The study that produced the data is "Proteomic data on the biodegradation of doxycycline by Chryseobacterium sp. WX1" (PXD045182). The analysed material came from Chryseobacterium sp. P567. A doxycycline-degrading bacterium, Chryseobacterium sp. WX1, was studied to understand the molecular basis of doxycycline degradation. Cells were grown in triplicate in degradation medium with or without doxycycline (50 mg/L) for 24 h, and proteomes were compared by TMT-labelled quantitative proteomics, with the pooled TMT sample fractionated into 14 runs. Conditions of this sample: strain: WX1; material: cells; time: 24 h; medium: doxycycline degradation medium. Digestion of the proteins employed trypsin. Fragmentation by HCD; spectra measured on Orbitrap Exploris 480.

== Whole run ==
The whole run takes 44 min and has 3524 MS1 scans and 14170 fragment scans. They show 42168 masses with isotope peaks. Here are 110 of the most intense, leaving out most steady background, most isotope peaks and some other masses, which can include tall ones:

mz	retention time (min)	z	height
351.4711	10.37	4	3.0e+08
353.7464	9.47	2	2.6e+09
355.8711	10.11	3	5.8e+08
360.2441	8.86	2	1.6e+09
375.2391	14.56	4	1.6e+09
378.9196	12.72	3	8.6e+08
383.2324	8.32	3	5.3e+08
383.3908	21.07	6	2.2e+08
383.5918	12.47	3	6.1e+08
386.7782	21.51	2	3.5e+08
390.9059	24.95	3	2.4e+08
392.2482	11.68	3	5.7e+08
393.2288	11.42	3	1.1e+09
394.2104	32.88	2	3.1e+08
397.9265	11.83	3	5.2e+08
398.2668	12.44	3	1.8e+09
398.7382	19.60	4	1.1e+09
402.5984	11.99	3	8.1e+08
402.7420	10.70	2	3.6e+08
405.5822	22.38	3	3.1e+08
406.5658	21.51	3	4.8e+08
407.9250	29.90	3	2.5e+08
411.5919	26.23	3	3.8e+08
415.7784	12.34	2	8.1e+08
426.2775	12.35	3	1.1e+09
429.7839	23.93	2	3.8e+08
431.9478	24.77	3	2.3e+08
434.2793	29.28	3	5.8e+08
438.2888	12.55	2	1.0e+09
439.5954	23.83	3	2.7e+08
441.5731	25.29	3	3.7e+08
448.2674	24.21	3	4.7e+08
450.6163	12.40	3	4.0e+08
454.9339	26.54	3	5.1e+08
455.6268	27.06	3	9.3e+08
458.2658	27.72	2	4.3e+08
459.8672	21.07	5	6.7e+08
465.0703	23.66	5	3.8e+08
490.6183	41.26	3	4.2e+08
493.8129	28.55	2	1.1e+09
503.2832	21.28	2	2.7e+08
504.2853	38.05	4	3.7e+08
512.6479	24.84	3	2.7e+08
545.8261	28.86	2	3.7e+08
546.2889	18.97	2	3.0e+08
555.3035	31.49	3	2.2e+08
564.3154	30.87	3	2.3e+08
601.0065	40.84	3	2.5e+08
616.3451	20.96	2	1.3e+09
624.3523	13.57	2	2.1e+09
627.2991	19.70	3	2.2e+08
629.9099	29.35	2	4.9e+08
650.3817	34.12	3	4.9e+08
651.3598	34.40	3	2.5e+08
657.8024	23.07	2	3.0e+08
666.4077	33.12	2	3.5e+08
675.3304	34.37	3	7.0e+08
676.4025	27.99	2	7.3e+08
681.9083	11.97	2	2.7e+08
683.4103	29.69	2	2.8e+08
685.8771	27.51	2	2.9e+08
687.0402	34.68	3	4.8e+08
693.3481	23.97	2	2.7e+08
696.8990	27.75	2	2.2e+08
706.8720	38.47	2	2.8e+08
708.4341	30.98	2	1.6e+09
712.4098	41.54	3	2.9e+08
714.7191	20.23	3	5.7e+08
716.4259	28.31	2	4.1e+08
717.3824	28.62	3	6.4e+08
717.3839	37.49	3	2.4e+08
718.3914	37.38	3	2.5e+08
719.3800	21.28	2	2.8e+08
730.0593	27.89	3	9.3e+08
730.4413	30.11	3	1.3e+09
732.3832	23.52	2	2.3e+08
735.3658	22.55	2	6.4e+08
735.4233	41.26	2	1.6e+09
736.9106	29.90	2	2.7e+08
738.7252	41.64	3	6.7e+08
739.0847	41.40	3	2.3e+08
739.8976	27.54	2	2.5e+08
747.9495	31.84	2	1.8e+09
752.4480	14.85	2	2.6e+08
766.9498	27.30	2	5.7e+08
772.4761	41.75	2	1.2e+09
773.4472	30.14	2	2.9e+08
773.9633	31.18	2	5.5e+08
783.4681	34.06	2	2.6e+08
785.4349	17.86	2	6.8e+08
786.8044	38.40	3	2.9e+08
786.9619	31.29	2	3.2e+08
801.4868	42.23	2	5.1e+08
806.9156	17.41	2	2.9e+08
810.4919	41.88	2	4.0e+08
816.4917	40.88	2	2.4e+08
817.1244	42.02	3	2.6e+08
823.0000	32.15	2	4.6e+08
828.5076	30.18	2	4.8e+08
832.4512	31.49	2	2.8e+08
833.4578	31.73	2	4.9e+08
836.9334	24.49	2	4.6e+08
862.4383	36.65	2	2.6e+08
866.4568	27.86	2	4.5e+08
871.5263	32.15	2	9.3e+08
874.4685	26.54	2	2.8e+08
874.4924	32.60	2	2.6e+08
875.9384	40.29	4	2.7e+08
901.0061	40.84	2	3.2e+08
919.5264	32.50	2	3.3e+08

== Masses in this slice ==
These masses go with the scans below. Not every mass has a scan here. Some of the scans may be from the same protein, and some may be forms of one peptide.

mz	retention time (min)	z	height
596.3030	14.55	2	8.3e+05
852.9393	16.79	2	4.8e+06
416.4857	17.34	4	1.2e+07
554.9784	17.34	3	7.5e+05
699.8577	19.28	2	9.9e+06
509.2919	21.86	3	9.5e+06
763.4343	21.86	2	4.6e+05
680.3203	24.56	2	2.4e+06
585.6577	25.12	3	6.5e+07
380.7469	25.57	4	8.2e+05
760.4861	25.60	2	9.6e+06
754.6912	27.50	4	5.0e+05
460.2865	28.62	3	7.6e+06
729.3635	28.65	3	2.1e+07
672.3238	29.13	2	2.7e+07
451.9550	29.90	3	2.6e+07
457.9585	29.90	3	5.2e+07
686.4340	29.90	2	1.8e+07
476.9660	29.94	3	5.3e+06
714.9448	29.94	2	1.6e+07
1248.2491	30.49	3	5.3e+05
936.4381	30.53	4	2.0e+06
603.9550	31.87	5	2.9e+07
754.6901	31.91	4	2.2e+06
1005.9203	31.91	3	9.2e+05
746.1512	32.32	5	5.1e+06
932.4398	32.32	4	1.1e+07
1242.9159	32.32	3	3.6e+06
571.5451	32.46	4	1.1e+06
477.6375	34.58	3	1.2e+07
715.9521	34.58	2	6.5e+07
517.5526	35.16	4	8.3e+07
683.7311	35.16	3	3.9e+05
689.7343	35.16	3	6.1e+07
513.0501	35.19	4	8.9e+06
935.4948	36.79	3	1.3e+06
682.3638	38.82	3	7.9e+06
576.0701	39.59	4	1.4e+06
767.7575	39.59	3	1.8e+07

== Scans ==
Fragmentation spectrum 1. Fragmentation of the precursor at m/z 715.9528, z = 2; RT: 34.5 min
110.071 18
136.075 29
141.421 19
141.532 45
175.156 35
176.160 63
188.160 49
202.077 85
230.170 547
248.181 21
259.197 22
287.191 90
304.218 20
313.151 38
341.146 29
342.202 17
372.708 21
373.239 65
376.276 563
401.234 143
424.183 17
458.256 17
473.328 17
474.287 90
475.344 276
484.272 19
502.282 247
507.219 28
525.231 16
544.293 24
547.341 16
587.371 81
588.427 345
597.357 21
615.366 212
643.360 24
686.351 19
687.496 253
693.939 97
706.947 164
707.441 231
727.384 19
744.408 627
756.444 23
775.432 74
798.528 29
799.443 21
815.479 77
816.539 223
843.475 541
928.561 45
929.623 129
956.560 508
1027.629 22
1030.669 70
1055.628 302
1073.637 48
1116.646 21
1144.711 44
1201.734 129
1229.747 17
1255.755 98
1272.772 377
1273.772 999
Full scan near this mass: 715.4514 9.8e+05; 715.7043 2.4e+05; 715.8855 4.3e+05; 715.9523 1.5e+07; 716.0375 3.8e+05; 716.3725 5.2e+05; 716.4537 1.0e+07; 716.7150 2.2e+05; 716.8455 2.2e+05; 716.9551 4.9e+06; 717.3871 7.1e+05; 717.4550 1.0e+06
Assignments:
230.170	tag ion
259.197	a1
287.191	b1
342.202	int LEV
373.239	a2
376.276	y1
401.234	b2
474.287	a3
475.344	y2
484.272	b3-H2O
502.282	b3
587.371	a4
588.427	y3
597.357	b4-H2O
615.366	b4
687.496	y4
706.947	p-H2O 2+
707.441	p-NH3 2+
727.384	b5-NH3
744.408	b5
798.528	y5-H2O
815.479	a6
816.539	y5
843.475	b6
928.561	a7
929.623	y6
956.560	b7
1027.629	a8
1030.669	y7
1055.628	b8
1144.711	y8
What it could be:
- [+229.1629]-GNTLEVLVK[+229.1629], 0.99
From: 2Fe-2S iron-sulfur cluster binding domain-containing protein (EU348_20020, A0A411DSN3, Chryseobacterium indologenes)

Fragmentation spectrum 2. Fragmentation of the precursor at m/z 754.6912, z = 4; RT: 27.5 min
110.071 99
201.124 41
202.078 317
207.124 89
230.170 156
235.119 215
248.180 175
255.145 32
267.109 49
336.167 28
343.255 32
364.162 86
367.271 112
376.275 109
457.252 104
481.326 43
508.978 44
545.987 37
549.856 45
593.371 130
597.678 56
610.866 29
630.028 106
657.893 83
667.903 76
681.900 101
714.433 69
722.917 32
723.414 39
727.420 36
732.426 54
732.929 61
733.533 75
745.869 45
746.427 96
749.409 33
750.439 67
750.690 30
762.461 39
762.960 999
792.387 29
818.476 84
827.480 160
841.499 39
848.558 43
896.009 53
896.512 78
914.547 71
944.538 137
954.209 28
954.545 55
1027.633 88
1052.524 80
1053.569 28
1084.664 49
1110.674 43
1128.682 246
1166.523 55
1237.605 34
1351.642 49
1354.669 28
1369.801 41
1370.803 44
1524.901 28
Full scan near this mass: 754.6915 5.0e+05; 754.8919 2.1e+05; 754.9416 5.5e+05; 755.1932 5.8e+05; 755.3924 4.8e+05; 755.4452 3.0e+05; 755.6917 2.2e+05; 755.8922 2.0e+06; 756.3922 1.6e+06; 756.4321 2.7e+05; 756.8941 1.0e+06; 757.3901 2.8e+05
Assignments:
110.071	Imm-H
201.124	int SI
207.124	int PH-CO
230.170	tag ion
235.119	int PH
267.109	int HE
336.167	int TPH
343.255	b1
364.162	int PHE
367.271	y2 2+
376.275	y1
481.326	y4 2+
508.978	y9 3+
549.856	y5 2+
593.371	y6 2+
597.678	y11 3+
630.028	y12 3+
657.893	y7 2+
681.900	b11 2+
714.433	y8 2+
727.420	b5-NH3
733.533	y2
746.427	b12 2+
750.439	p-NH3 4+
750.690	p-NH3 4+ iso1
762.960	y9 2+
818.476	y10-H2O 2+
827.480	y10 2+
848.558	y3
896.009	y11 2+
896.512	y11 2+ iso1
914.547	b7
944.538	y12 2+
1027.633	b8
1110.674	b9-H2O
1128.682	b9
1524.901	y9
What it could be:
- [+229.1629]-ISVQSIGLTPHEPLESHIDK[+229.1629]K[+229.1629], 0.99
From: Ribosome-associated translation inhibitor RaiA (EU348_02205, A0A411DI38, Chryseobacterium indologenes)

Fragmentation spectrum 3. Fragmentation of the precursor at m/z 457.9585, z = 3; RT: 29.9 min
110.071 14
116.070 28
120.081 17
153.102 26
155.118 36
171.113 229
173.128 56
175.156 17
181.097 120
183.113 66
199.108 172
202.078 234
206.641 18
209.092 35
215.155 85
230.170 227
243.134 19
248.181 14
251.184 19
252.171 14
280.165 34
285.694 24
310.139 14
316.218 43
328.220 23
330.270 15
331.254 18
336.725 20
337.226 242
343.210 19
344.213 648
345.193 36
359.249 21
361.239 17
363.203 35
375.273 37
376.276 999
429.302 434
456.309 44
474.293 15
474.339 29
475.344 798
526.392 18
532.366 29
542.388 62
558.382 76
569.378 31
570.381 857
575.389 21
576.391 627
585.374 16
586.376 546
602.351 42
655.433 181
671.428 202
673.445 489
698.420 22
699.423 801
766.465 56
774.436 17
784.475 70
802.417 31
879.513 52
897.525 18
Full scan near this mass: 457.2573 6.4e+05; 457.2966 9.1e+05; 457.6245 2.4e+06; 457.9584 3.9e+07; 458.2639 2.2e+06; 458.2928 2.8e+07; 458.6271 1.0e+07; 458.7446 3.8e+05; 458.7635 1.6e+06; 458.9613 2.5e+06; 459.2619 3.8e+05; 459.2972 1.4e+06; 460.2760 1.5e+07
Assignments:
171.113	int PT-CO
181.097	int PT-H2O
199.108	int PT
230.170	tag ion
243.134	int LE
316.218	a1
328.220	y4-H2O 2+
337.226	y4 2+
344.213	b1
359.249	y1-NH3
376.276	y1
429.302	a2
475.344	y2
542.388	a3
558.382	y3-H2O
570.381	b3
576.391	y3
655.433	y4-H2O
671.428	a4
673.445	y4
699.423	b4
784.475	y5-H2O
879.513	b6-H2O
897.525	b6
What it could be:
- [+229.1629]-NILEPTVK[+229.1629], 0.99
From: a variant or close relative of Phosphoribosylamine--glycine ligase (purD, A0A4U8VSZ9, Chryseobacterium indologenes)

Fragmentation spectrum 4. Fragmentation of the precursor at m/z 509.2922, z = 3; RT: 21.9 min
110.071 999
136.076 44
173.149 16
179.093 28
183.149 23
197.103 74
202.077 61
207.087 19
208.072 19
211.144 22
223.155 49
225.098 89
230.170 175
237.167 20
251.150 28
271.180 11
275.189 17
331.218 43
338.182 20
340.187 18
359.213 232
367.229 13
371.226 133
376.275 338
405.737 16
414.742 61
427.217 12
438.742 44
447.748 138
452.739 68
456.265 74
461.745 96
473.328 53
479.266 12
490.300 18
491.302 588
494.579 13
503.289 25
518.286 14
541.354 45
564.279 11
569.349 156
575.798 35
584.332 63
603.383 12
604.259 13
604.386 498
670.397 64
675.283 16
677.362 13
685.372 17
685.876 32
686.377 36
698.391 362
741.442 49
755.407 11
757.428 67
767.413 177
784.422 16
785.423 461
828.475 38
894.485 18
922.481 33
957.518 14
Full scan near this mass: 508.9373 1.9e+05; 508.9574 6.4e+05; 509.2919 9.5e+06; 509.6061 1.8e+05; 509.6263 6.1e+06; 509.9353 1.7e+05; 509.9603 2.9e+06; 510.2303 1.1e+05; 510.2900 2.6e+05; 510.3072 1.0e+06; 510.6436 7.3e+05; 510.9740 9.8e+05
Assignments:
110.071	Imm-H
183.149	int PL-CO
197.103	int SH-CO
207.087	int SH-H2O
211.144	int PL
223.155	int HI-CO
225.098	int SH
230.170	tag ion
251.150	int HI
331.218	a1
338.182	int SHI
340.187	int PLE
359.213	b1
371.226	y4 2+
376.275	y1
405.737	y5-H2O 2+
414.742	y5 2+
427.217	int PLES
452.739	b6-H2O 2+
456.265	b2
461.745	b6 2+
479.266	y6 2+
491.302	y2
503.289	p-H2O 3+
518.286	b7 2+
541.354	a3
564.279	int PLESH
569.349	b3
575.798	b8 2+
584.332	y8 2+
604.386	y3
670.397	a4
677.362	int PLESHI
698.391	b4
741.442	y4
757.428	a5
767.413	b5-H2O
785.423	b5
828.475	y5
894.485	a6
922.481	b6
957.518	y6
What it could be:
- [+229.1629]-EPLESHIDK[+229.1629], 0.99
From: Ribosome-associated translation inhibitor RaiA (EU348_02205, A0A411DI38, Chryseobacterium indologenes)

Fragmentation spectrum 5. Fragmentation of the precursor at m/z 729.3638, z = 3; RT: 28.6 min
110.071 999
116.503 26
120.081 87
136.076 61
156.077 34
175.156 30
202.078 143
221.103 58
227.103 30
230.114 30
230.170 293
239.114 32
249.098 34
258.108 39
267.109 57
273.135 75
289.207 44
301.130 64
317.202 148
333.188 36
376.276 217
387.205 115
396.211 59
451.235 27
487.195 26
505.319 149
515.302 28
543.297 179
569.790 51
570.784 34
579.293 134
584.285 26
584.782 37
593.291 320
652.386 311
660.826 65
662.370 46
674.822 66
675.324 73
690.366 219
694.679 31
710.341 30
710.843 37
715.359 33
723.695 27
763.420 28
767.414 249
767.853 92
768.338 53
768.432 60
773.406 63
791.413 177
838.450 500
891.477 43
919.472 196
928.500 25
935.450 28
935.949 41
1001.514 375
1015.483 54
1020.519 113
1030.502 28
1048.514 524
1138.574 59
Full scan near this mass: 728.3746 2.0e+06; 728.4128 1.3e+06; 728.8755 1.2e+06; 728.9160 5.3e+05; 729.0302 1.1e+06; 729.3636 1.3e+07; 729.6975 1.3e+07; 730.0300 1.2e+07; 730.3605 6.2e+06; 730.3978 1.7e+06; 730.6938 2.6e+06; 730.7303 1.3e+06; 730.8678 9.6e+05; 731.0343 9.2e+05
Assignments:
110.071	Imm-H
120.081	Imm-F
136.076	Imm-Y
227.103	int PE
230.114	int TQ
230.170	tag ion
239.114	int EH-CO
249.098	int EH-H2O
258.108	int QE
267.109	int EH
273.135	int HY-CO
289.207	a1
301.130	int HY
317.202	b1
376.276	y1
487.195	int HYAD
505.319	y2
515.302	a3
543.297	b3
569.790	y7 2+
584.285	b8-H2O 2+
584.782	b8-NH3 2+
593.291	b8 2+
652.386	y3
662.370	a4
674.822	b9 2+
675.324	b9 2+ iso1
690.366	b4
710.341	b10 2+
710.843	b10 2+ iso1
723.695	p-NH3 3+
763.420	a5
767.414	y4
767.853	b11 2+
773.406	b5-H2O
791.413	b5
838.450	y5
891.477	a6
919.472	b6
935.450	y13 2+
935.949	y13 2+ iso1
1001.514	y6
1020.519	a7
1030.502	b7-H2O
1048.514	b7
1138.574	y7
What it could be:
- [+229.1629]-SPEFTQEHYADFEK[+229.1629], 0.99
From: Phosphoribosylamine--glycine ligase (purD, A0A4U8VSZ9, Chryseobacterium indologenes)

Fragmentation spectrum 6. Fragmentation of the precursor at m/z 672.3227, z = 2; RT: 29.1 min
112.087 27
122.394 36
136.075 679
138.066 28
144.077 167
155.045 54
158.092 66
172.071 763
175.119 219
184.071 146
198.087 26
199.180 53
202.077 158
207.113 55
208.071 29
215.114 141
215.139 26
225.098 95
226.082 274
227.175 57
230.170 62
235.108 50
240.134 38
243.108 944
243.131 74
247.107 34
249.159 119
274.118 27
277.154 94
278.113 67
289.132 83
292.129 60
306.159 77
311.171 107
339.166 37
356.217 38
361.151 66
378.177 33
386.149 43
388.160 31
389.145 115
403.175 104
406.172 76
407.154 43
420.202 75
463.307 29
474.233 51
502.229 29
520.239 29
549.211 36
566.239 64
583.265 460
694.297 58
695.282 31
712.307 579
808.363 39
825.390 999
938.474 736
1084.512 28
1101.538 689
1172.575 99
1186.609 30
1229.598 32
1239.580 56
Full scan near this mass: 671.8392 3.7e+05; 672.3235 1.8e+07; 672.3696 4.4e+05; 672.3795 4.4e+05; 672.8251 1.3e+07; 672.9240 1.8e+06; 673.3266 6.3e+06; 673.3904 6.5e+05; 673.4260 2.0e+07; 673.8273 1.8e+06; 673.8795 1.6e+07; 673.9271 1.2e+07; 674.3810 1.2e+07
Assignments:
112.087	Imm-R-NH3
136.075	Imm-Y
144.077	a2
155.045	b2-NH3
158.092	y1-NH3
172.071	b2
175.119	y1
199.180	int LL-CO
207.113	int AY-CO
215.114	a3
215.139	int LE-CO
225.098	b3-H2O
226.082	b3-NH3
227.175	int LL
235.108	int AY
243.108	b3
243.131	int LE
249.159	int YL-CO
277.154	int YL
278.113	int YN
289.132	y2-NH3
292.129	int GAY
306.159	y2
356.217	int LLE
378.177	a4
388.160	b4-H2O
389.145	b4-NH3
403.175	y3-NH3
406.172	b4
407.154	int EYN
420.202	y3
502.229	b5-NH3
520.239	int LEYN
566.239	y4-NH3
583.265	y4
694.297	y5-H2O
695.282	y5-NH3
712.307	y5
808.363	y6-NH3
825.390	y6
938.474	y7
1084.512	y8-NH3
1101.538	y8
1172.575	y9
1229.598	y10
What it could be:
- NGAYLLEYNMR, 0.99
From: Phosphoribosylamine--glycine ligase (purD, A0A4U8VSZ9, Chryseobacterium indologenes)

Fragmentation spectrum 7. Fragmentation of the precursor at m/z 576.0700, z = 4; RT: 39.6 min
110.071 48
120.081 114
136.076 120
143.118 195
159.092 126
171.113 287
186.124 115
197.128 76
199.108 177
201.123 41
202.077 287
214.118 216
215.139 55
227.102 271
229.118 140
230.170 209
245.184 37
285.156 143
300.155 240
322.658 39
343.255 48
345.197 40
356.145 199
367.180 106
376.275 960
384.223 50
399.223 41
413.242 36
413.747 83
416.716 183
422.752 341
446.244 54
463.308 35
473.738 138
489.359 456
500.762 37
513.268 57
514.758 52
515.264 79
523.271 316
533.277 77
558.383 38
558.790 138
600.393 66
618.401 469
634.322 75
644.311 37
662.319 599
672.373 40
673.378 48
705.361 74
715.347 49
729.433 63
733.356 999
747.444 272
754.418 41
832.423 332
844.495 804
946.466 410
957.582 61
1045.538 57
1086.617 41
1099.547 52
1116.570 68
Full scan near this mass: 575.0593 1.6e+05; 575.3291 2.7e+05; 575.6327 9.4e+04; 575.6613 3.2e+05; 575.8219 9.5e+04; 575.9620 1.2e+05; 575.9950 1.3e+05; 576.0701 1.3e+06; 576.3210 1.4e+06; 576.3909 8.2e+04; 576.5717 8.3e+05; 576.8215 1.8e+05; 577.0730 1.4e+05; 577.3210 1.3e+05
Assignments:
143.118	int AV-CO
171.113	int AV
186.124	int VN-CO
199.108	int PE-CO
201.123	int VE-CO
214.118	int VN
227.102	int PE
229.118	int VE
230.170	tag ion
245.184	y2 2+
285.156	int AVN
300.155	int EAV
345.197	b1
356.145	int PEE
376.275	y1
384.223	int AVNV
399.223	int VAVE
413.242	int AVEI
413.747	y5-H2O 2+
422.752	y5 2+
446.244	b2
489.359	y2
515.264	b3-H2O
533.277	b3
600.393	y3-H2O
618.401	y3
634.322	a4
644.311	b4-H2O
662.319	b4
705.361	a5
715.347	b5-H2O
729.433	y4-H2O
733.356	b5
747.444	y4
832.423	b6
844.495	y5
946.466	b7
957.582	y6
1045.538	b8
1086.617	y7
1099.547	b9-NH3
1116.570	b9
What it could be:
- [+229.1629]-DTSEAVNVAVEIPEELK[+229.1629], 0.99
From: 2Fe-2S iron-sulfur cluster binding domain-containing protein (EU348_20020, A0A411DSN3, Chryseobacterium indologenes)

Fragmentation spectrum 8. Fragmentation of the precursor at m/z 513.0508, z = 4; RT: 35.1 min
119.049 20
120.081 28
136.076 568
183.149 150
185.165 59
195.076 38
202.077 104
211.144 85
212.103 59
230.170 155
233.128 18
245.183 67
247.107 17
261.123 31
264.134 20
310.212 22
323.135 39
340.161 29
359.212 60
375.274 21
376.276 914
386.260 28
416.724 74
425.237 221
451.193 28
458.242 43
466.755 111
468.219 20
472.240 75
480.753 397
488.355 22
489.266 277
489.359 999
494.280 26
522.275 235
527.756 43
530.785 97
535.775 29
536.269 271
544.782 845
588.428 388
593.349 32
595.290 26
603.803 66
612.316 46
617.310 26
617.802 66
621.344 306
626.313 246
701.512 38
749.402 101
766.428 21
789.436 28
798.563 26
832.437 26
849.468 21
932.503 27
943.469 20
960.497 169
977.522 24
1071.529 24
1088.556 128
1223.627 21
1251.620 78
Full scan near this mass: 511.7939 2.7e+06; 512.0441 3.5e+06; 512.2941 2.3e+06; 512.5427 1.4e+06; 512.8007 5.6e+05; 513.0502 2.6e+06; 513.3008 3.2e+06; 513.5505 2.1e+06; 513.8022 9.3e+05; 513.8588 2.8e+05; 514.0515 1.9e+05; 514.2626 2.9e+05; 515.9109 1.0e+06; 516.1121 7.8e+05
Assignments:
136.076	Imm-Y
183.149	int PL-CO
211.144	int PL
212.103	int QT[-18.0106]
230.170	tag ion
233.128	int YP-CO
245.183	y2 2+
261.123	int YP
310.212	int PLV
340.161	int QT[-18.0106]Q
359.212	b1
376.276	y1
468.219	int QT[-18.0106]QQ
489.359	y2
494.280	a2
522.275	b2
588.428	y3
593.349	a3
621.344	b3
701.512	y4
749.402	b4
798.563	y5
832.437	b5
932.503	a6
943.469	b6-NH3
960.497	b6
1071.529	b7-NH3
1088.556	b7
1223.627	a8
1251.620	b8
What it could be:
- [+229.1629]-EYVQT[-18.0106]QQYPLVIK[+229.1629], 0.90
From: Phosphoribosylamine--glycine ligase (purD, A0A4U8VSZ9, Chryseobacterium indologenes)

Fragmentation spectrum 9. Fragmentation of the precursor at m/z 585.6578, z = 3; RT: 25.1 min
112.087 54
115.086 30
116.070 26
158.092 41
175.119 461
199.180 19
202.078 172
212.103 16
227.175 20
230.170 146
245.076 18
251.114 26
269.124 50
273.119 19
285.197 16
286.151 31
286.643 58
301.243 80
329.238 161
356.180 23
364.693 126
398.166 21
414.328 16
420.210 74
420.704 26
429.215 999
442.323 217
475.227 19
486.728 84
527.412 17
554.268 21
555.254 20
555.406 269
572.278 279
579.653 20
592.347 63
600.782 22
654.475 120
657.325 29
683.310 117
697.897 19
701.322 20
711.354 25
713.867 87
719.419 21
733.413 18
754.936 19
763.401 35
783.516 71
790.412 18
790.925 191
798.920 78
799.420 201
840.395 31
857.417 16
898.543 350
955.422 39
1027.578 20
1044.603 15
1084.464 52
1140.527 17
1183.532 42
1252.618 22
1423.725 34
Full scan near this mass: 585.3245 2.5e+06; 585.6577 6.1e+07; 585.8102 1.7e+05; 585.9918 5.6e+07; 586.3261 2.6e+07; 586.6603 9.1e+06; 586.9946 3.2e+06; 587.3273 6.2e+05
Assignments:
112.087	Imm-R-NH3
158.092	y1-NH3
175.119	y1
199.180	int LI-CO
212.103	int PN
227.175	int LI
230.170	tag ion
245.076	int ED
273.119	y2-NH3
286.151	int ER
286.643	y5 2+
301.243	a1
329.238	b1
356.180	y6-NH3 2+
364.693	y6 2+
398.166	int PNAD
414.328	a2
420.210	y7-H2O 2+
420.704	y7-NH3 2+
429.215	y7 2+
442.323	b2
475.227	y4
486.728	y8 2+
527.412	a3
554.268	y5-H2O
555.254	y5-NH3
555.406	b3
572.278	y5
579.653	p-H2O 3+
592.347	b8 2+
600.782	y10 2+
654.475	b4
657.325	y11 2+
697.897	b10 2+
711.354	y6-NH3
713.867	y12 2+
733.413	b11 2+
783.516	b5
790.925	b12 2+
840.395	y7-NH3
857.417	y7
898.543	b6
955.422	y8-NH3
1027.578	b7
1084.464	y9-NH3
1183.532	y10-NH3
What it could be:
- [+229.1629]-VLIVEDERPNADR, 0.99
From: Response regulator transcription factor (EU348_18570, A0A411DRS7, Chryseobacterium indologenes)

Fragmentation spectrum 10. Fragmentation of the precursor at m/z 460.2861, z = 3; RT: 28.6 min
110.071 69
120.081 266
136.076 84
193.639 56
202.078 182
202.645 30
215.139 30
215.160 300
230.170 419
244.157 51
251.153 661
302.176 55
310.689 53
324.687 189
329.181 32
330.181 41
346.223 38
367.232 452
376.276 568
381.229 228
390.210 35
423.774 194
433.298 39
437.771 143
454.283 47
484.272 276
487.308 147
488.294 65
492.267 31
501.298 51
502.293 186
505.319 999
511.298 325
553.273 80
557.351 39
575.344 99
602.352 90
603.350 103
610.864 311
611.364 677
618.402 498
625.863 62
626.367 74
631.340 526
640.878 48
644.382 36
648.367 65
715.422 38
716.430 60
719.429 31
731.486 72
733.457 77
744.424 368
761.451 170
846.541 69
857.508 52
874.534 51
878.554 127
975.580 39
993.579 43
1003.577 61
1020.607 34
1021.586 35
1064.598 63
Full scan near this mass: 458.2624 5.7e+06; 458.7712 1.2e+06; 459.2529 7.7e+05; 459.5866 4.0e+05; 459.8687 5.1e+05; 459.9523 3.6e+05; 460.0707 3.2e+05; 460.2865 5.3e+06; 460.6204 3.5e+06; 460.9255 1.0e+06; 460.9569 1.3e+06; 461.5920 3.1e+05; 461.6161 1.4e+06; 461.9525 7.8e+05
Assignments:
120.081	Imm-F
193.639	b1 2+
230.170	tag ion
244.157	y2-H2O 2+
251.153	b2 2+
324.687	b3 2+
376.276	y1
381.229	b4 2+
437.771	b5 2+
454.283	p-H2O 3+
484.272	b2-NH3
487.308	y2-H2O
488.294	y2-NH3
501.298	b2
502.293	b6 2+
505.319	y2
618.402	y3
631.340	b3-NH3
648.367	b3
731.486	y4
733.457	a4
744.424	b4-NH3
761.451	b4
846.541	a5
857.508	b5-NH3
874.534	b5
878.554	y5
975.580	y6-H2O
993.579	y6
1003.577	b6
What it could be:
- [+229.1629]-RDFLIEK[+229.1629], 0.95
From: DUF58 domain-containing protein (EG352_17535, A0AAD0Z201, Chryseobacterium indologenes)

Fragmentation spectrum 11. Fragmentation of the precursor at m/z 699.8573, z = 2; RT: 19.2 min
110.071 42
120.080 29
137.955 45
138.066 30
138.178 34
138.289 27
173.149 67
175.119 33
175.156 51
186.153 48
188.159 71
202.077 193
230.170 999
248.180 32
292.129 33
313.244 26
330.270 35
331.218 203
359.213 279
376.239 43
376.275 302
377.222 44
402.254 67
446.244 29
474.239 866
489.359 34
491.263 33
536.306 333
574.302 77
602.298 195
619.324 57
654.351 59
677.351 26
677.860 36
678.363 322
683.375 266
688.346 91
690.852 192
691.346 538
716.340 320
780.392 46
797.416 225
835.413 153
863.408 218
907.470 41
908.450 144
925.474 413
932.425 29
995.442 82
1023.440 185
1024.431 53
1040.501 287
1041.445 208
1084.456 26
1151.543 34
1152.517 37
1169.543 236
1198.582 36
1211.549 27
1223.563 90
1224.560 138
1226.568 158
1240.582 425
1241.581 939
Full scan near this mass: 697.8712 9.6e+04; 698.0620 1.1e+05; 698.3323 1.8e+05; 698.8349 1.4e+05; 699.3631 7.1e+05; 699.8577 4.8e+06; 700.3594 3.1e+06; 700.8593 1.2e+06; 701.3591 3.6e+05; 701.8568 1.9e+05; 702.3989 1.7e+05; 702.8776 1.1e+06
Assignments:
120.080	Imm-F
230.170	tag ion
331.218	a1
359.213	b1
376.275	y1
446.244	a2
474.239	b2
536.306	y2
574.302	a3
602.298	b3
683.375	y3
688.346	a4
690.852	p-H2O 2+
691.346	p-NH3 2+
716.340	b4
780.392	y4-NH3
797.416	y4
835.413	a5
863.408	b5
908.450	y5-NH3
925.474	y5
995.442	a6
1023.440	b6
1040.501	y6
What it could be:
- [+229.1629]-EDQNFC[+57.0215]K[+229.1629], 0.99
From: Magnesium chelatase (EG352_00665, A0AAD0YPE6, Chryseobacterium indologenes)

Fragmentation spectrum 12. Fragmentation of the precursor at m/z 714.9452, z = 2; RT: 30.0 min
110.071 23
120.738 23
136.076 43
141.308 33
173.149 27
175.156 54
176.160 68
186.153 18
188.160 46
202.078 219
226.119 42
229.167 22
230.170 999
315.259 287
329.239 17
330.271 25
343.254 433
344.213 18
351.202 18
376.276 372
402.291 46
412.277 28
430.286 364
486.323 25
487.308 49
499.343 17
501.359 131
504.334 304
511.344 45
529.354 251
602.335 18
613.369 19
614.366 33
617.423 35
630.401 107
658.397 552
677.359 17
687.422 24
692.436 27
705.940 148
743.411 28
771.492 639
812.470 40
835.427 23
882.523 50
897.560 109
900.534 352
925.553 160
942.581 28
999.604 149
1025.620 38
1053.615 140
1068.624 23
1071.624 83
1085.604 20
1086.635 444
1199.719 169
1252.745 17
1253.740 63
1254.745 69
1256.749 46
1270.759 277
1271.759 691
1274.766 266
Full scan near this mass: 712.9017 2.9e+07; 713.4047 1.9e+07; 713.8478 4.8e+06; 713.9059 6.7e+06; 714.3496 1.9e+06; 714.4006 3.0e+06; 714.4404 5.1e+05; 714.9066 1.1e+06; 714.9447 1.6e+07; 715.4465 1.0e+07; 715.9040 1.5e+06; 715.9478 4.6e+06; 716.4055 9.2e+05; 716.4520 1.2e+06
Assignments:
230.170	tag ion
315.259	a1
343.254	b1
376.276	y1
402.291	a2
412.277	b2-H2O
430.286	b2
486.323	y2-H2O
487.308	y2-NH3
501.359	a3
504.334	y2
511.344	b3-H2O
529.354	b3
617.423	y3
630.401	a4
658.397	b4
705.940	p-H2O 2+
771.492	y5
812.470	b6
882.523	y6-H2O
897.560	a7
900.534	y6
925.553	b7
999.604	y7
1025.620	a8
1053.615	b8
1068.624	y8-H2O
1086.635	y8
What it could be:
- [+229.1629]-LSVEGPIQK[+229.1629], 0.95
From: TonB-dependent receptor (EU348_07005, A0A411DKP0, Chryseobacterium indologenes)

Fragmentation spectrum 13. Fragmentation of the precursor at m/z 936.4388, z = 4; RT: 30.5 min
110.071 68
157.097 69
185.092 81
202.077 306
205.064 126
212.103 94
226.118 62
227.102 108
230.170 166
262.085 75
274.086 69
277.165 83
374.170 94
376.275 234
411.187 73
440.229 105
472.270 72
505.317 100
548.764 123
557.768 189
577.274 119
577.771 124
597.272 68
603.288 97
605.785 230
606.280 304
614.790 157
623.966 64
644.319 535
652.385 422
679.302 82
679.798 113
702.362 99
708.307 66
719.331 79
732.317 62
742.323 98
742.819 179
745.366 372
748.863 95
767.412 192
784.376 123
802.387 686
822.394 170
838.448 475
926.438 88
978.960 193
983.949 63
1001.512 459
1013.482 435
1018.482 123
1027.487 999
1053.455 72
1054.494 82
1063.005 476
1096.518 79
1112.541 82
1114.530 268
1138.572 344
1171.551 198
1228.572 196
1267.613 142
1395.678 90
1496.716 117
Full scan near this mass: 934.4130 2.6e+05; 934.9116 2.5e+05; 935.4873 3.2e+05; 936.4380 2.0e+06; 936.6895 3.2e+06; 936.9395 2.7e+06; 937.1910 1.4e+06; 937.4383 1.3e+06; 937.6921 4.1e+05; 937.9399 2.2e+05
Against scan 5, this peptide measures about 1556.66 Da heavier. Recurring here: that scan's y1, y2, y3, y4, y5, y6 and y7.
Assignments:
110.071	Imm-H
157.097	int PS-CO
185.092	int PS
205.064	int GM[+15.9949]
212.103	int PN
227.102	int PE
230.170	tag ion
262.085	int GGM[+15.9949]
374.170	int PEF
376.275	y1
411.187	int PSPE
472.270	b3
505.317	y2
623.966	y13 3+
644.319	b5
652.385	y3
732.317	int PEFTQE
745.366	b6
748.863	y10 2+
767.412	y4
784.376	b7-H2O
802.387	b7
822.394	y11 2+
838.448	y5
926.438	y13-H2O 2+
978.960	y14 2+
1001.512	y6
1013.482	b9
1018.482	y15-H2O 2+
1027.487	y15 2+
1054.494	y16-NH3 2+
1063.005	y16 2+
1096.518	b10-H2O
1112.541	y17 2+
1114.530	b10
1138.572	y7
1171.551	b11
1228.572	b12
1267.613	y8
1395.678	y9
1496.716	y10
What it could be:
- [+229.1629]-AGNGDTGPNTGGM[+15.9949]GSVAPSPEFTQEHYADFEK[+229.1629], 0.99
From: Phosphoribosylamine--glycine ligase (purD, A0A4U8VSZ9, Chryseobacterium indologenes)

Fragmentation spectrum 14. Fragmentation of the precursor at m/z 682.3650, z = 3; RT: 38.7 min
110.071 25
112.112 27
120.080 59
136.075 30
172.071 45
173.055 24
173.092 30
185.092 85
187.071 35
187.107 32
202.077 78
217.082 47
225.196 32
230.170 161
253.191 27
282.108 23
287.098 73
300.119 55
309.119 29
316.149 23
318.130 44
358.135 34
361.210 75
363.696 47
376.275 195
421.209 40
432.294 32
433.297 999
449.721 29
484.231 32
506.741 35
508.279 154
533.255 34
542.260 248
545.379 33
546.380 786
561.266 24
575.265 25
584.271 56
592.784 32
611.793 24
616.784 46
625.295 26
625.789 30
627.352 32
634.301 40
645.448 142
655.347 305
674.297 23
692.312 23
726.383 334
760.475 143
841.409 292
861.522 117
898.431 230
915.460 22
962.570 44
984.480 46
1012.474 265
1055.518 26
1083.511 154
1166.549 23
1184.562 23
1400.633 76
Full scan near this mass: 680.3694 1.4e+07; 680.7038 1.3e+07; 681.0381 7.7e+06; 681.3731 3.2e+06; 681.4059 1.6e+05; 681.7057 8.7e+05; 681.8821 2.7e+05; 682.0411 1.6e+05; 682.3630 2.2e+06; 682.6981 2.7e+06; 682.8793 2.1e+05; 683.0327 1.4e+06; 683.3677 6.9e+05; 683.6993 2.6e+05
Assignments:
120.080	Imm-F
172.071	int GN
173.055	int N[+0.9840]G
173.092	int AT
187.071	int AN[+0.9840]
217.082	int TD
230.170	tag ion
287.098	int N[+0.9840]GN
300.119	int TTD-H2O
316.149	int TDV
318.130	int TTD
358.135	int AN[+0.9840]GN
361.210	b1
376.275	y1
433.297	y2
508.279	b2
546.380	y3
627.352	a3
645.448	y4
655.347	b3
726.383	b4
760.475	y5
841.409	b5
861.522	y6
898.431	b6
962.570	y7
984.480	a7
1012.474	b7
1055.518	a8
1083.511	b8
1166.549	b9-H2O
1184.562	b9
1400.633	b11
What it could be:
- [+229.1629]-MFFAN[+0.9840]GNATTDVIGK[+229.1629], 0.99
From: Phosphoribosylamine--glycine ligase (purD, A0A4U8VSZ9, Chryseobacterium indologenes)

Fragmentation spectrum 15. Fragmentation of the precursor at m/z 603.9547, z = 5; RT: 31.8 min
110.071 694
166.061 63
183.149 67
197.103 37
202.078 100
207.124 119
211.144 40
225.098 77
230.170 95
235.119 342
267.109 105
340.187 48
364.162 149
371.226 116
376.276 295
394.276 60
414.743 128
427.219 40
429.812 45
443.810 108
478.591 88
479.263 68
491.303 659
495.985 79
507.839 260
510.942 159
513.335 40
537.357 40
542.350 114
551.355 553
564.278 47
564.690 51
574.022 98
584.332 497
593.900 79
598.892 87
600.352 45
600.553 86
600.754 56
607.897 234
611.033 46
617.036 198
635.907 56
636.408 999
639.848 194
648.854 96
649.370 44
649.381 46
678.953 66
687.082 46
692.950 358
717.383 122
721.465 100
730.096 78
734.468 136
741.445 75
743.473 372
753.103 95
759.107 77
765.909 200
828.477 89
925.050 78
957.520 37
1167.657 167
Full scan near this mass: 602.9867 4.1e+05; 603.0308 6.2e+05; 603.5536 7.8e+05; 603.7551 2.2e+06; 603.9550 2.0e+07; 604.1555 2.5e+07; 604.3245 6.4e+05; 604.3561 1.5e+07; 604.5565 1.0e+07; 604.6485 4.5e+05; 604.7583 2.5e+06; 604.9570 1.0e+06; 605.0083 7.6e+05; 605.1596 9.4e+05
Relative to scan 4, this peptide measures about 1489.88 Da heavier. Shared peaks include that scan's y2, y4, y4 2+, y5, y5 2+, y6, y6 2+ and y8 2+.
Assignments:
110.071	Imm-H
183.149	int PL-CO
197.103	int SH-CO
207.124	int PH-CO
211.144	int PL
225.098	int SH
230.170	tag ion
235.119	int PH
267.109	int HE
340.187	int EPL
364.162	int PHE
371.226	y4 2+
376.276	y1
394.276	b3 2+
414.743	y5 2+
427.219	int PLES
443.810	b4 2+
478.591	y10 3+
479.263	y6 2+
491.303	y2
507.839	b5 2+
510.942	y11 3+
542.350	b6-H2O 2+
551.355	b6 2+
564.278	int PLESH
574.022	b12 3+
584.332	y8 2+
598.892	b7-H2O 2+
600.352	p-H2O 5+
600.553	p-NH3 5+
600.754	p-NH3 5+ iso1
607.897	b7 2+
617.036	b13 3+
636.408	b8 2+
639.848	y9-H2O 2+
648.854	y9 2+
649.381	b14 3+
687.082	b15 3+
692.950	b9 2+
717.383	y10 2+
730.096	b16 3+
734.468	b10-H2O 2+
741.445	y4
743.473	b10 2+
759.107	b17 3+
765.909	y11 2+
828.477	y5
925.050	b13 2+
957.520	y6
1167.657	y8
What it could be:
- [+229.1629]-K[+229.1629]ISVQSIGLTPHEPLESHIDK[+229.1629], 0.99
From: Ribosome-associated translation inhibitor RaiA (EU348_02205, A0A411DI38, Chryseobacterium indologenes)

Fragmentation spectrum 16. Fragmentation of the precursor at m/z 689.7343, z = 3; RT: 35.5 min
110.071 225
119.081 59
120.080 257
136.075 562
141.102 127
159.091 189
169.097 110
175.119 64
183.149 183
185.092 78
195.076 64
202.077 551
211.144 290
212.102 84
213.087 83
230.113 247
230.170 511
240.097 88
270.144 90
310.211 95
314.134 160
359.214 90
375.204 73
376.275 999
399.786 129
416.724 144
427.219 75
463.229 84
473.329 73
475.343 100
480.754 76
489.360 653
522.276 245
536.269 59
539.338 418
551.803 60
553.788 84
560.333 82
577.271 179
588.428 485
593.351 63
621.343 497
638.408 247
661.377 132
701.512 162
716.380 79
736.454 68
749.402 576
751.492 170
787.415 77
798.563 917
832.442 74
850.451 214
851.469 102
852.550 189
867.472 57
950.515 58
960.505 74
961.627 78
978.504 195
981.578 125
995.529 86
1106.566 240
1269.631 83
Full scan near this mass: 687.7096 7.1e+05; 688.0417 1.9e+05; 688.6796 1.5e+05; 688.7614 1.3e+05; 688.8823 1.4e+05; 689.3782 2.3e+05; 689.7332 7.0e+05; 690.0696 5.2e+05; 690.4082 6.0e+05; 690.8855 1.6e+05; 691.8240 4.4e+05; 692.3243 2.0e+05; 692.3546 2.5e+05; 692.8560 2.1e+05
Compared with scan 8, this peptide measures about 18.01 Da heavier. Shared peaks include scan 8's b2, b3, b4, y1, y2, y3, y4 and y5. Moved by the same mass: that scan's b5 to 850.451, b6 to 978.504, b7 to 1106.566, b8 to 1269.631.
Assignments:
136.075	Imm-Y
183.149	int PL-CO
211.144	int PL
212.102	int QT-H2O
230.113	int QT
230.170	tag ion
310.211	int PLV
359.214	b1
376.275	y1
399.786	y5 2+
489.360	y2
522.276	b2
588.428	y3
593.351	a3
621.343	b3
701.512	y4
749.402	b4
798.563	y5
832.442	b5-H2O
850.451	b5
950.515	a6
960.505	b6-H2O
961.627	y6
978.504	b6
1106.566	b7
1269.631	b8
What it could be:
- [+229.1629]-EYVQTQQYPLVIK[+229.1629], 0.99
From: Phosphoribosylamine--glycine ligase (purD, A0A4U8VSZ9, Chryseobacterium indologenes)

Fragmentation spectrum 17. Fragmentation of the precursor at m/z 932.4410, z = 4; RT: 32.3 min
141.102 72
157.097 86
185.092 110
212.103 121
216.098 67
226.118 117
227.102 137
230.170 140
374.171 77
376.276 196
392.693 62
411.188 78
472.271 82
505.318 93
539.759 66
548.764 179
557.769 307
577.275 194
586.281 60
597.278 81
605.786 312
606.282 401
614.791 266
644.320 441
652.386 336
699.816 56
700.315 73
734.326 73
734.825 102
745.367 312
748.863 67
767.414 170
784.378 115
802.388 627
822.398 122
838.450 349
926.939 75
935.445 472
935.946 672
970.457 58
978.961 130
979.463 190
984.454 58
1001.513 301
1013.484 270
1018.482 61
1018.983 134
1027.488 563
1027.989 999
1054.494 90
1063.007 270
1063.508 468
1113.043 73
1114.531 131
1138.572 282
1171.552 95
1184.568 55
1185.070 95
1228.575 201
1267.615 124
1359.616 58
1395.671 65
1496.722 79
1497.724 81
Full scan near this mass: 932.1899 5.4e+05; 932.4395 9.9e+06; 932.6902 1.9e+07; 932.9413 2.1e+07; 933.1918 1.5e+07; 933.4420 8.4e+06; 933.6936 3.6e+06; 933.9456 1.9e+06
Against scan 13, this peptide measures about 15.99 Da lighter. Recurring here: that scan's y8, y9, y10, y10 2+, y11 2+, y14 2+, y15 2+ and y16 2+.
Assignments:
157.097	int PS-CO
185.092	int PS
212.103	int PN
216.098	int NT
227.102	int PE
230.170	tag ion
374.171	int PEF
376.276	y1
411.188	int PSPE
472.271	b3
505.318	y2
644.320	b5
652.386	y3
745.367	b6
748.863	y10 2+
767.414	y4
784.378	b7-H2O
802.388	b7
822.398	y11 2+
838.450	y5
926.939	y13-NH3 2+
935.445	y13 2+
935.946	y13 2+ iso1
970.457	y14-NH3 2+
978.961	y14 2+
979.463	y14 2+ iso1
1001.513	y6
1013.484	b9
1018.482	y15-H2O 2+
1018.983	y15-NH3 2+
1027.488	y15 2+
1027.989	y15 2+ iso1
1054.494	y16-NH3 2+
1063.007	y16 2+
1063.508	y16 2+ iso1
1114.531	b10
1138.572	y7
1171.552	b11
1184.568	y19 2+
1185.070	y19 2+ iso1
1228.575	b12
1267.615	y8
1359.616	b13
1395.671	y9
1496.722	y10
1497.724	y10 iso1
What it could be:
- [+229.1629]-AGNGDTGPNTGGMGSVAPSPEFTQEHYADFEK[+229.1629], 0.99
From: Phosphoribosylamine--glycine ligase (purD, A0A4U8VSZ9, Chryseobacterium indologenes)

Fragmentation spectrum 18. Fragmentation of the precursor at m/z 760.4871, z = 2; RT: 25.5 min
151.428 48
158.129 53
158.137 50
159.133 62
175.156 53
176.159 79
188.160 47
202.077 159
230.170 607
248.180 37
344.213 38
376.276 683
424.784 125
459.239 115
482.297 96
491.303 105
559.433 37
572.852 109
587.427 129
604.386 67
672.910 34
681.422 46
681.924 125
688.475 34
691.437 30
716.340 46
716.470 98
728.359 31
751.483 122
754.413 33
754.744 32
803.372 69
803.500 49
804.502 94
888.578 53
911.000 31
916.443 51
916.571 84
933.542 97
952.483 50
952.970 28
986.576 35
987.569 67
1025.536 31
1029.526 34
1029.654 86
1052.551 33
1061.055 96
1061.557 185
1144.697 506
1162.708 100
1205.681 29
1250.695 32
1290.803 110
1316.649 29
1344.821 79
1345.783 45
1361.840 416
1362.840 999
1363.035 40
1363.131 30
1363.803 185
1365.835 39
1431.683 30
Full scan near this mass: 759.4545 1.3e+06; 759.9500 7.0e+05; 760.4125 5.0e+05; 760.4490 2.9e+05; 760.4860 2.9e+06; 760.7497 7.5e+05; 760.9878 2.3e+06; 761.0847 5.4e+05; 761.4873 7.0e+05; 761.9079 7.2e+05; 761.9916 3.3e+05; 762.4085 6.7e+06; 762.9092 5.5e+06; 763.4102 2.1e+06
Assignments:
230.170	tag ion
376.276	y1
491.303	y2
559.433	a1
572.852	b6 2+
587.427	b1
604.386	y3
688.475	a2
716.470	b2
751.483	p-H2O 2+
803.500	b3
804.502	y5
933.542	y6
1144.697	b6
What it could be:
- [+229.1629]-K[+229.1629]ESILDK[+229.1629], 0.98
From: 2Fe-2S iron-sulfur cluster binding domain-containing protein (EU348_20020, A0A411DSN3, Chryseobacterium indologenes)

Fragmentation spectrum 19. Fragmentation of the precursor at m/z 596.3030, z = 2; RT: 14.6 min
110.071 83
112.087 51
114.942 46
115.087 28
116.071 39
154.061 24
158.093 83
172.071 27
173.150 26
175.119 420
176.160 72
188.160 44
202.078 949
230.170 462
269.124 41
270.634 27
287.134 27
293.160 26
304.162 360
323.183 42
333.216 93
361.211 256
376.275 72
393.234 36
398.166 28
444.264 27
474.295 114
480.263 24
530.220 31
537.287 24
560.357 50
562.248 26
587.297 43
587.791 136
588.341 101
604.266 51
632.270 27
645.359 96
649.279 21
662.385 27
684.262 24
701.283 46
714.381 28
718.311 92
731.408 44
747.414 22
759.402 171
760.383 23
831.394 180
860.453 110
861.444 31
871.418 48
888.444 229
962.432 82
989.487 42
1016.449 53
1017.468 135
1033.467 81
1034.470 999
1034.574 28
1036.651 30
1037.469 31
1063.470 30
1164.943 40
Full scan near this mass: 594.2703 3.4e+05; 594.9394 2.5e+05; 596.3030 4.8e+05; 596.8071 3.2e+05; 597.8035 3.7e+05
Assignments:
112.087	Imm-R-NH3
158.093	y1-NH3
172.071	int NG
175.119	y1
230.170	tag ion
287.134	y2-NH3
304.162	y2
333.216	a1
361.211	b1
474.295	b2
530.220	y4-NH3
587.297	p-H2O 2+
587.791	p-NH3 2+
588.341	b3
604.266	y5
645.359	b4
701.283	y6-NH3
718.311	y6
731.408	a5
759.402	b5
831.394	y7
860.453	a6
871.418	b6-NH3
888.444	b6
What it could be:
- [+229.1629]-MINGNEER, 0.99
From: 2Fe-2S iron-sulfur cluster binding domain-containing protein (EU348_20020, A0A411DSN3, Chryseobacterium indologenes)

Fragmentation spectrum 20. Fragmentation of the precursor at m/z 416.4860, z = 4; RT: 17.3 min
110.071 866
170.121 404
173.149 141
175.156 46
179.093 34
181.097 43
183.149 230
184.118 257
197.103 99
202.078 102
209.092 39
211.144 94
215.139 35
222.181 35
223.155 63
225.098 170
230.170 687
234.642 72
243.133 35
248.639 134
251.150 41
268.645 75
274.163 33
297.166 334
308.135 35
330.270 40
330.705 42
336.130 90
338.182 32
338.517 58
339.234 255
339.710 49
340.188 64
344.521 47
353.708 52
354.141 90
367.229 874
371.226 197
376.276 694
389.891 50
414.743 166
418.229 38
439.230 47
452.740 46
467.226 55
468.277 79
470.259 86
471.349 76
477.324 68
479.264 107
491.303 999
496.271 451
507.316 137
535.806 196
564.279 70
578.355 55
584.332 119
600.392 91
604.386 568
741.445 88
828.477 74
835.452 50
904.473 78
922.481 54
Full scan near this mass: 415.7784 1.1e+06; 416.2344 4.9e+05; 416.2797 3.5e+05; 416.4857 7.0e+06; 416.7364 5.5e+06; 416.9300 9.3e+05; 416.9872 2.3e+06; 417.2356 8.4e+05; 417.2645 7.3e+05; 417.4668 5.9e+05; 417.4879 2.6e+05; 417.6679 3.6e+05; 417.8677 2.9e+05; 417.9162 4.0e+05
Compared with scan 4, this peptide measures about 137.06 Da heavier. Recurring here: scan 4's y2, y3, y4, y4 2+, y5, y5 2+, y6 2+ and y8 2+. Moved by the same mass: scan 4's b1 to 496.271 (b2 here), b4 to 835.452 (b5 here), b5 to 922.481 (b6 here).
Assignments:
110.071	Imm-H
183.149	int PL-CO
184.118	b1 2+
197.103	int SH-CO
211.144	int PL
215.139	int LE-CO
223.155	int HI-CO
225.098	int SH
230.170	tag ion
243.133	int LE
248.639	b2 2+
251.150	int HI
297.166	b3 2+
336.130	int ESH-H2O
338.182	int SHI
339.234	a1
340.188	int EPL
353.708	b4 2+
354.141	int ESH
367.229	b1
371.226	y4 2+
376.276	y1
389.891	y8 3+
414.743	y5 2+
418.229	b5 2+
452.740	b6-H2O 2+
467.226	int LESH
468.277	a2
470.259	y6-H2O 2+
479.264	y6 2+
491.303	y2
496.271	b2
535.806	y7 2+
564.279	int PLESH
584.332	y8 2+
604.386	y3
741.445	y4
828.477	y5
835.452	b5
904.473	b6-H2O
922.481	b6
What it could be:
- [+229.1629]-HEPLESHIDK[+229.1629], 0.99
From: Ribosome-associated translation inhibitor RaiA (EU348_02205, A0A411DI38, Chryseobacterium indologenes)

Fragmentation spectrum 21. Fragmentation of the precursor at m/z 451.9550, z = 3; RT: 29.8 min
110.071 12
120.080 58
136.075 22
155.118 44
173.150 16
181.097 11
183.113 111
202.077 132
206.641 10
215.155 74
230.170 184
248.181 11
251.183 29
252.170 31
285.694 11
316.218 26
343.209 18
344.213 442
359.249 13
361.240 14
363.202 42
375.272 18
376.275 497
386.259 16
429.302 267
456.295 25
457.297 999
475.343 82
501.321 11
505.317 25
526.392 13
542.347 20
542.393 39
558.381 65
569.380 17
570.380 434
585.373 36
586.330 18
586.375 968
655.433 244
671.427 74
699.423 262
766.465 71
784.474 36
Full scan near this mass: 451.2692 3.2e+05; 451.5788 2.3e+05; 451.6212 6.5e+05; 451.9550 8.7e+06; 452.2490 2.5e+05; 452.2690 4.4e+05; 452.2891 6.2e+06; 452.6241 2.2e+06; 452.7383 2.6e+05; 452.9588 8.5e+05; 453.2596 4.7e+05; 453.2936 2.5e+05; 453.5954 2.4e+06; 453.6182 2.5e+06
Against scan 3, this peptide measures about 18.01 Da lighter. The peaks in common include scan 3's b1, b3, b4, y1 and y2. Shifted by that mass: that scan's y3 to 558.381, y4 to 655.433.
Assignments:
155.118	int T[-18.0106]V-CO
181.097	int PT[-18.0106]
183.113	int T[-18.0106]V
230.170	tag ion
316.218	a1
344.213	b1
359.249	y1-NH3
376.275	y1
429.302	a2
457.297	b2
475.343	y2
558.381	y3
570.380	b3
655.433	y4
671.427	a4
699.423	b4
766.465	y5-H2O
784.474	y5
What it could be:
- [+229.1629]-NILEPT[-18.0106]VK[+229.1629], 0.90
From: a variant or close relative of Phosphoribosylamine--glycine ligase (purD, A0A4U8VSZ9, Chryseobacterium indologenes)

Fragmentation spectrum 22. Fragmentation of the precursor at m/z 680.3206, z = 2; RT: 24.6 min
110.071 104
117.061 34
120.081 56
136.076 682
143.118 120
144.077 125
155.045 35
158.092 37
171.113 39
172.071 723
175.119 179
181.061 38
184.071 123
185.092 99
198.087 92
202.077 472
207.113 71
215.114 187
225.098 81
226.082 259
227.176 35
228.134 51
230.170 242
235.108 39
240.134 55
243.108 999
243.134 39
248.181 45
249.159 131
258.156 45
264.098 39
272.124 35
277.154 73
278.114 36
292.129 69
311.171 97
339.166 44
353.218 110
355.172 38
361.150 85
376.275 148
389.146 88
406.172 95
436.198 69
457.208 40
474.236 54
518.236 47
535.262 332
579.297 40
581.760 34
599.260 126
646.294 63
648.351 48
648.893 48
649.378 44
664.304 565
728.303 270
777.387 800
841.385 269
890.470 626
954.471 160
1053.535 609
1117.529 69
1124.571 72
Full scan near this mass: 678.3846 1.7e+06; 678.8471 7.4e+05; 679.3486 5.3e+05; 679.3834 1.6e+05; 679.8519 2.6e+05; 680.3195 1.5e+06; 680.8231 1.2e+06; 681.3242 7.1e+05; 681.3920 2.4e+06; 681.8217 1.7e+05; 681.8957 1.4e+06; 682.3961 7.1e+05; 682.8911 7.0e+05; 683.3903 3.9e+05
Relative to scan 6, the neutral mass is about 16.00 Da heavier. The peaks in common include scan 6's b2, b3, b4 and y1. Moved by the same mass: scan 6's y3 to 436.198, y4 to 599.260, y5 to 728.303, y6 to 841.385, y7 to 954.471.
Assignments:
136.076	Imm-Y
144.077	a2
155.045	b2-NH3
158.092	y1-NH3
172.071	b2
175.119	y1
207.113	int AY-CO
215.114	a3
225.098	b3-H2O
226.082	b3-NH3
227.176	int LL
235.108	int AY
243.108	b3
243.134	int LE
249.159	int YL-CO
258.156	y2-CH4SO
277.154	int YL
278.114	int YN
292.129	int GAY
389.146	b4-NH3
406.172	b4
436.198	y3
535.262	y4-CH4SO
599.260	y4
664.304	y5-CH4SO
728.303	y5
777.387	y6-CH4SO
841.385	y6
890.470	y7-CH4SO
954.471	y7
1053.535	y8-CH4SO
1117.529	y8
1124.571	y9-CH4SO
What it could be:
- NGAYLLEYNM[+15.9949]R, 0.99
From: Phosphoribosylamine--glycine ligase (purD, A0A4U8VSZ9, Chryseobacterium indologenes)

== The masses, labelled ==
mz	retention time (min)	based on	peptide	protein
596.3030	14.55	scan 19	[+229.1629]-MINGNEER	2Fe-2S iron-sulfur cluster binding domain-containing protein (A0A411DSN3)
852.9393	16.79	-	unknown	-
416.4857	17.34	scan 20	[+229.1629]-HEPLESHIDK[+229.1629]	Ribosome-associated translation inhibitor RaiA (A0A411DI38)
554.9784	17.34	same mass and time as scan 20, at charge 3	[+229.1629]-HEPLESHIDK[+229.1629]	Ribosome-associated translation inhibitor RaiA (A0A411DI38)
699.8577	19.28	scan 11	[+229.1629]-EDQNFC[+57.0215]K[+229.1629]	Magnesium chelatase (A0AAD0YPE6)
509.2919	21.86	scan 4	[+229.1629]-EPLESHIDK[+229.1629]	Ribosome-associated translation inhibitor RaiA (A0A411DI38)
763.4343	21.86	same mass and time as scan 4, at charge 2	[+229.1629]-EPLESHIDK[+229.1629]	Ribosome-associated translation inhibitor RaiA (A0A411DI38)
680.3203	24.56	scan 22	NGAYLLEYNM[+15.9949]R	purD
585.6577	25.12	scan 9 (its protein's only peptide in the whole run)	[+229.1629]-VLIVEDERPNADR	Response regulator transcription factor (A0A411DRS7) (rests on one peptide)
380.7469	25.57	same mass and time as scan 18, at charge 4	[+229.1629]-K[+229.1629]ESILDK[+229.1629]	2Fe-2S iron-sulfur cluster binding domain-containing protein (A0A411DSN3)
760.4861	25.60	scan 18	[+229.1629]-K[+229.1629]ESILDK[+229.1629]	2Fe-2S iron-sulfur cluster binding domain-containing protein (A0A411DSN3)
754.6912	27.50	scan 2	[+229.1629]-ISVQSIGLTPHEPLESHIDK[+229.1629]K[+229.1629]	Ribosome-associated translation inhibitor RaiA (A0A411DI38)
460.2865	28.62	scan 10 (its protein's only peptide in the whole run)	[+229.1629]-RDFLIEK[+229.1629]	DUF58 domain-containing protein (A0AAD0Z201) (rests on one peptide)
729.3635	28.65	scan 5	[+229.1629]-SPEFTQEHYADFEK[+229.1629]	purD
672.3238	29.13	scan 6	NGAYLLEYNMR	purD
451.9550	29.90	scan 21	[+229.1629]-NILEPT[-18.0106]VK[+229.1629]	a variant or close relative of purD
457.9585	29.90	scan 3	[+229.1629]-NILEPTVK[+229.1629]	a variant or close relative of purD
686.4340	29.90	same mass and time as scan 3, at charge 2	[+229.1629]-NILEPTVK[+229.1629]	a variant or close relative of purD
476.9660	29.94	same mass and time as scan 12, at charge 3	[+229.1629]-LSVEGPIQK[+229.1629]	TonB-dependent receptor (A0A411DKP0)
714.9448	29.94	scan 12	[+229.1629]-LSVEGPIQK[+229.1629]	TonB-dependent receptor (A0A411DKP0)
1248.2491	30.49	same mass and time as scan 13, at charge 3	[+229.1629]-AGNGDTGPNTGGM[+15.9949]GSVAPSPEFTQEHYADFEK[+229.1629]	purD
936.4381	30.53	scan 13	[+229.1629]-AGNGDTGPNTGGM[+15.9949]GSVAPSPEFTQEHYADFEK[+229.1629]	purD
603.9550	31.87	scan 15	[+229.1629]-K[+229.1629]ISVQSIGLTPHEPLESHIDK[+229.1629]	Ribosome-associated translation inhibitor RaiA (A0A411DI38)
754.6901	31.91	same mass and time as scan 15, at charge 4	[+229.1629]-K[+229.1629]ISVQSIGLTPHEPLESHIDK[+229.1629]	Ribosome-associated translation inhibitor RaiA (A0A411DI38)
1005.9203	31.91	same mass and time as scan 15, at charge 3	[+229.1629]-K[+229.1629]ISVQSIGLTPHEPLESHIDK[+229.1629]	Ribosome-associated translation inhibitor RaiA (A0A411DI38)
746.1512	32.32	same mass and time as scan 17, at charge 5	[+229.1629]-AGNGDTGPNTGGMGSVAPSPEFTQEHYADFEK[+229.1629]	purD
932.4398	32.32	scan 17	[+229.1629]-AGNGDTGPNTGGMGSVAPSPEFTQEHYADFEK[+229.1629]	purD
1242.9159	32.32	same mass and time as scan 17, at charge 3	[+229.1629]-AGNGDTGPNTGGMGSVAPSPEFTQEHYADFEK[+229.1629]	purD
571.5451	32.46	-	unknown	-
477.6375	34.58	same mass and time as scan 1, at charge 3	[+229.1629]-GNTLEVLVK[+229.1629]	2Fe-2S iron-sulfur cluster binding domain-containing protein (A0A411DSN3)
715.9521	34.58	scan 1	[+229.1629]-GNTLEVLVK[+229.1629]	2Fe-2S iron-sulfur cluster binding domain-containing protein (A0A411DSN3)
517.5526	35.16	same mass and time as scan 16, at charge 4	[+229.1629]-EYVQTQQYPLVIK[+229.1629]	purD
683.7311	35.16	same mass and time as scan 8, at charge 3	[+229.1629]-EYVQT[-18.0106]QQYPLVIK[+229.1629]	purD
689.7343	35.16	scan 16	[+229.1629]-EYVQTQQYPLVIK[+229.1629]	purD
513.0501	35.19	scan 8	[+229.1629]-EYVQT[-18.0106]QQYPLVIK[+229.1629]	purD
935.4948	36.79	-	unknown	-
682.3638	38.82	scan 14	[+229.1629]-MFFAN[+0.9840]GNATTDVIGK[+229.1629]	purD
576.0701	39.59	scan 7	[+229.1629]-DTSEAVNVAVEIPEELK[+229.1629]	2Fe-2S iron-sulfur cluster binding domain-containing protein (A0A411DSN3)
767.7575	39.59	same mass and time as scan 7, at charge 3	[+229.1629]-DTSEAVNVAVEIPEELK[+229.1629]	2Fe-2S iron-sulfur cluster binding domain-containing protein (A0A411DSN3)

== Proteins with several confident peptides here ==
- Scans 1, 7, 18 and 19: 4 peptides of 2Fe-2S iron-sulfur cluster binding domain-containing protein (EU348_20020, A0A411DSN3, Chryseobacterium indologenes). These scans cover residues 15-31, 47-54, 67-75 and 290-296 of its 361 residues.
- Scans 2, 4, 15 and 20: 4 peptides of Ribosome-associated translation inhibitor RaiA (EU348_02205, A0A411DI38, Chryseobacterium indologenes). These scans cover residues 2-23 of its 96 residues.
- Scans 3, 5, 6, 8, 13, 14, 16, 17, 21 and 22: 6 peptides of Phosphoribosylamine--glycine ligase (purD, A0A4U8VSZ9, Chryseobacterium indologenes) or of its close relatives.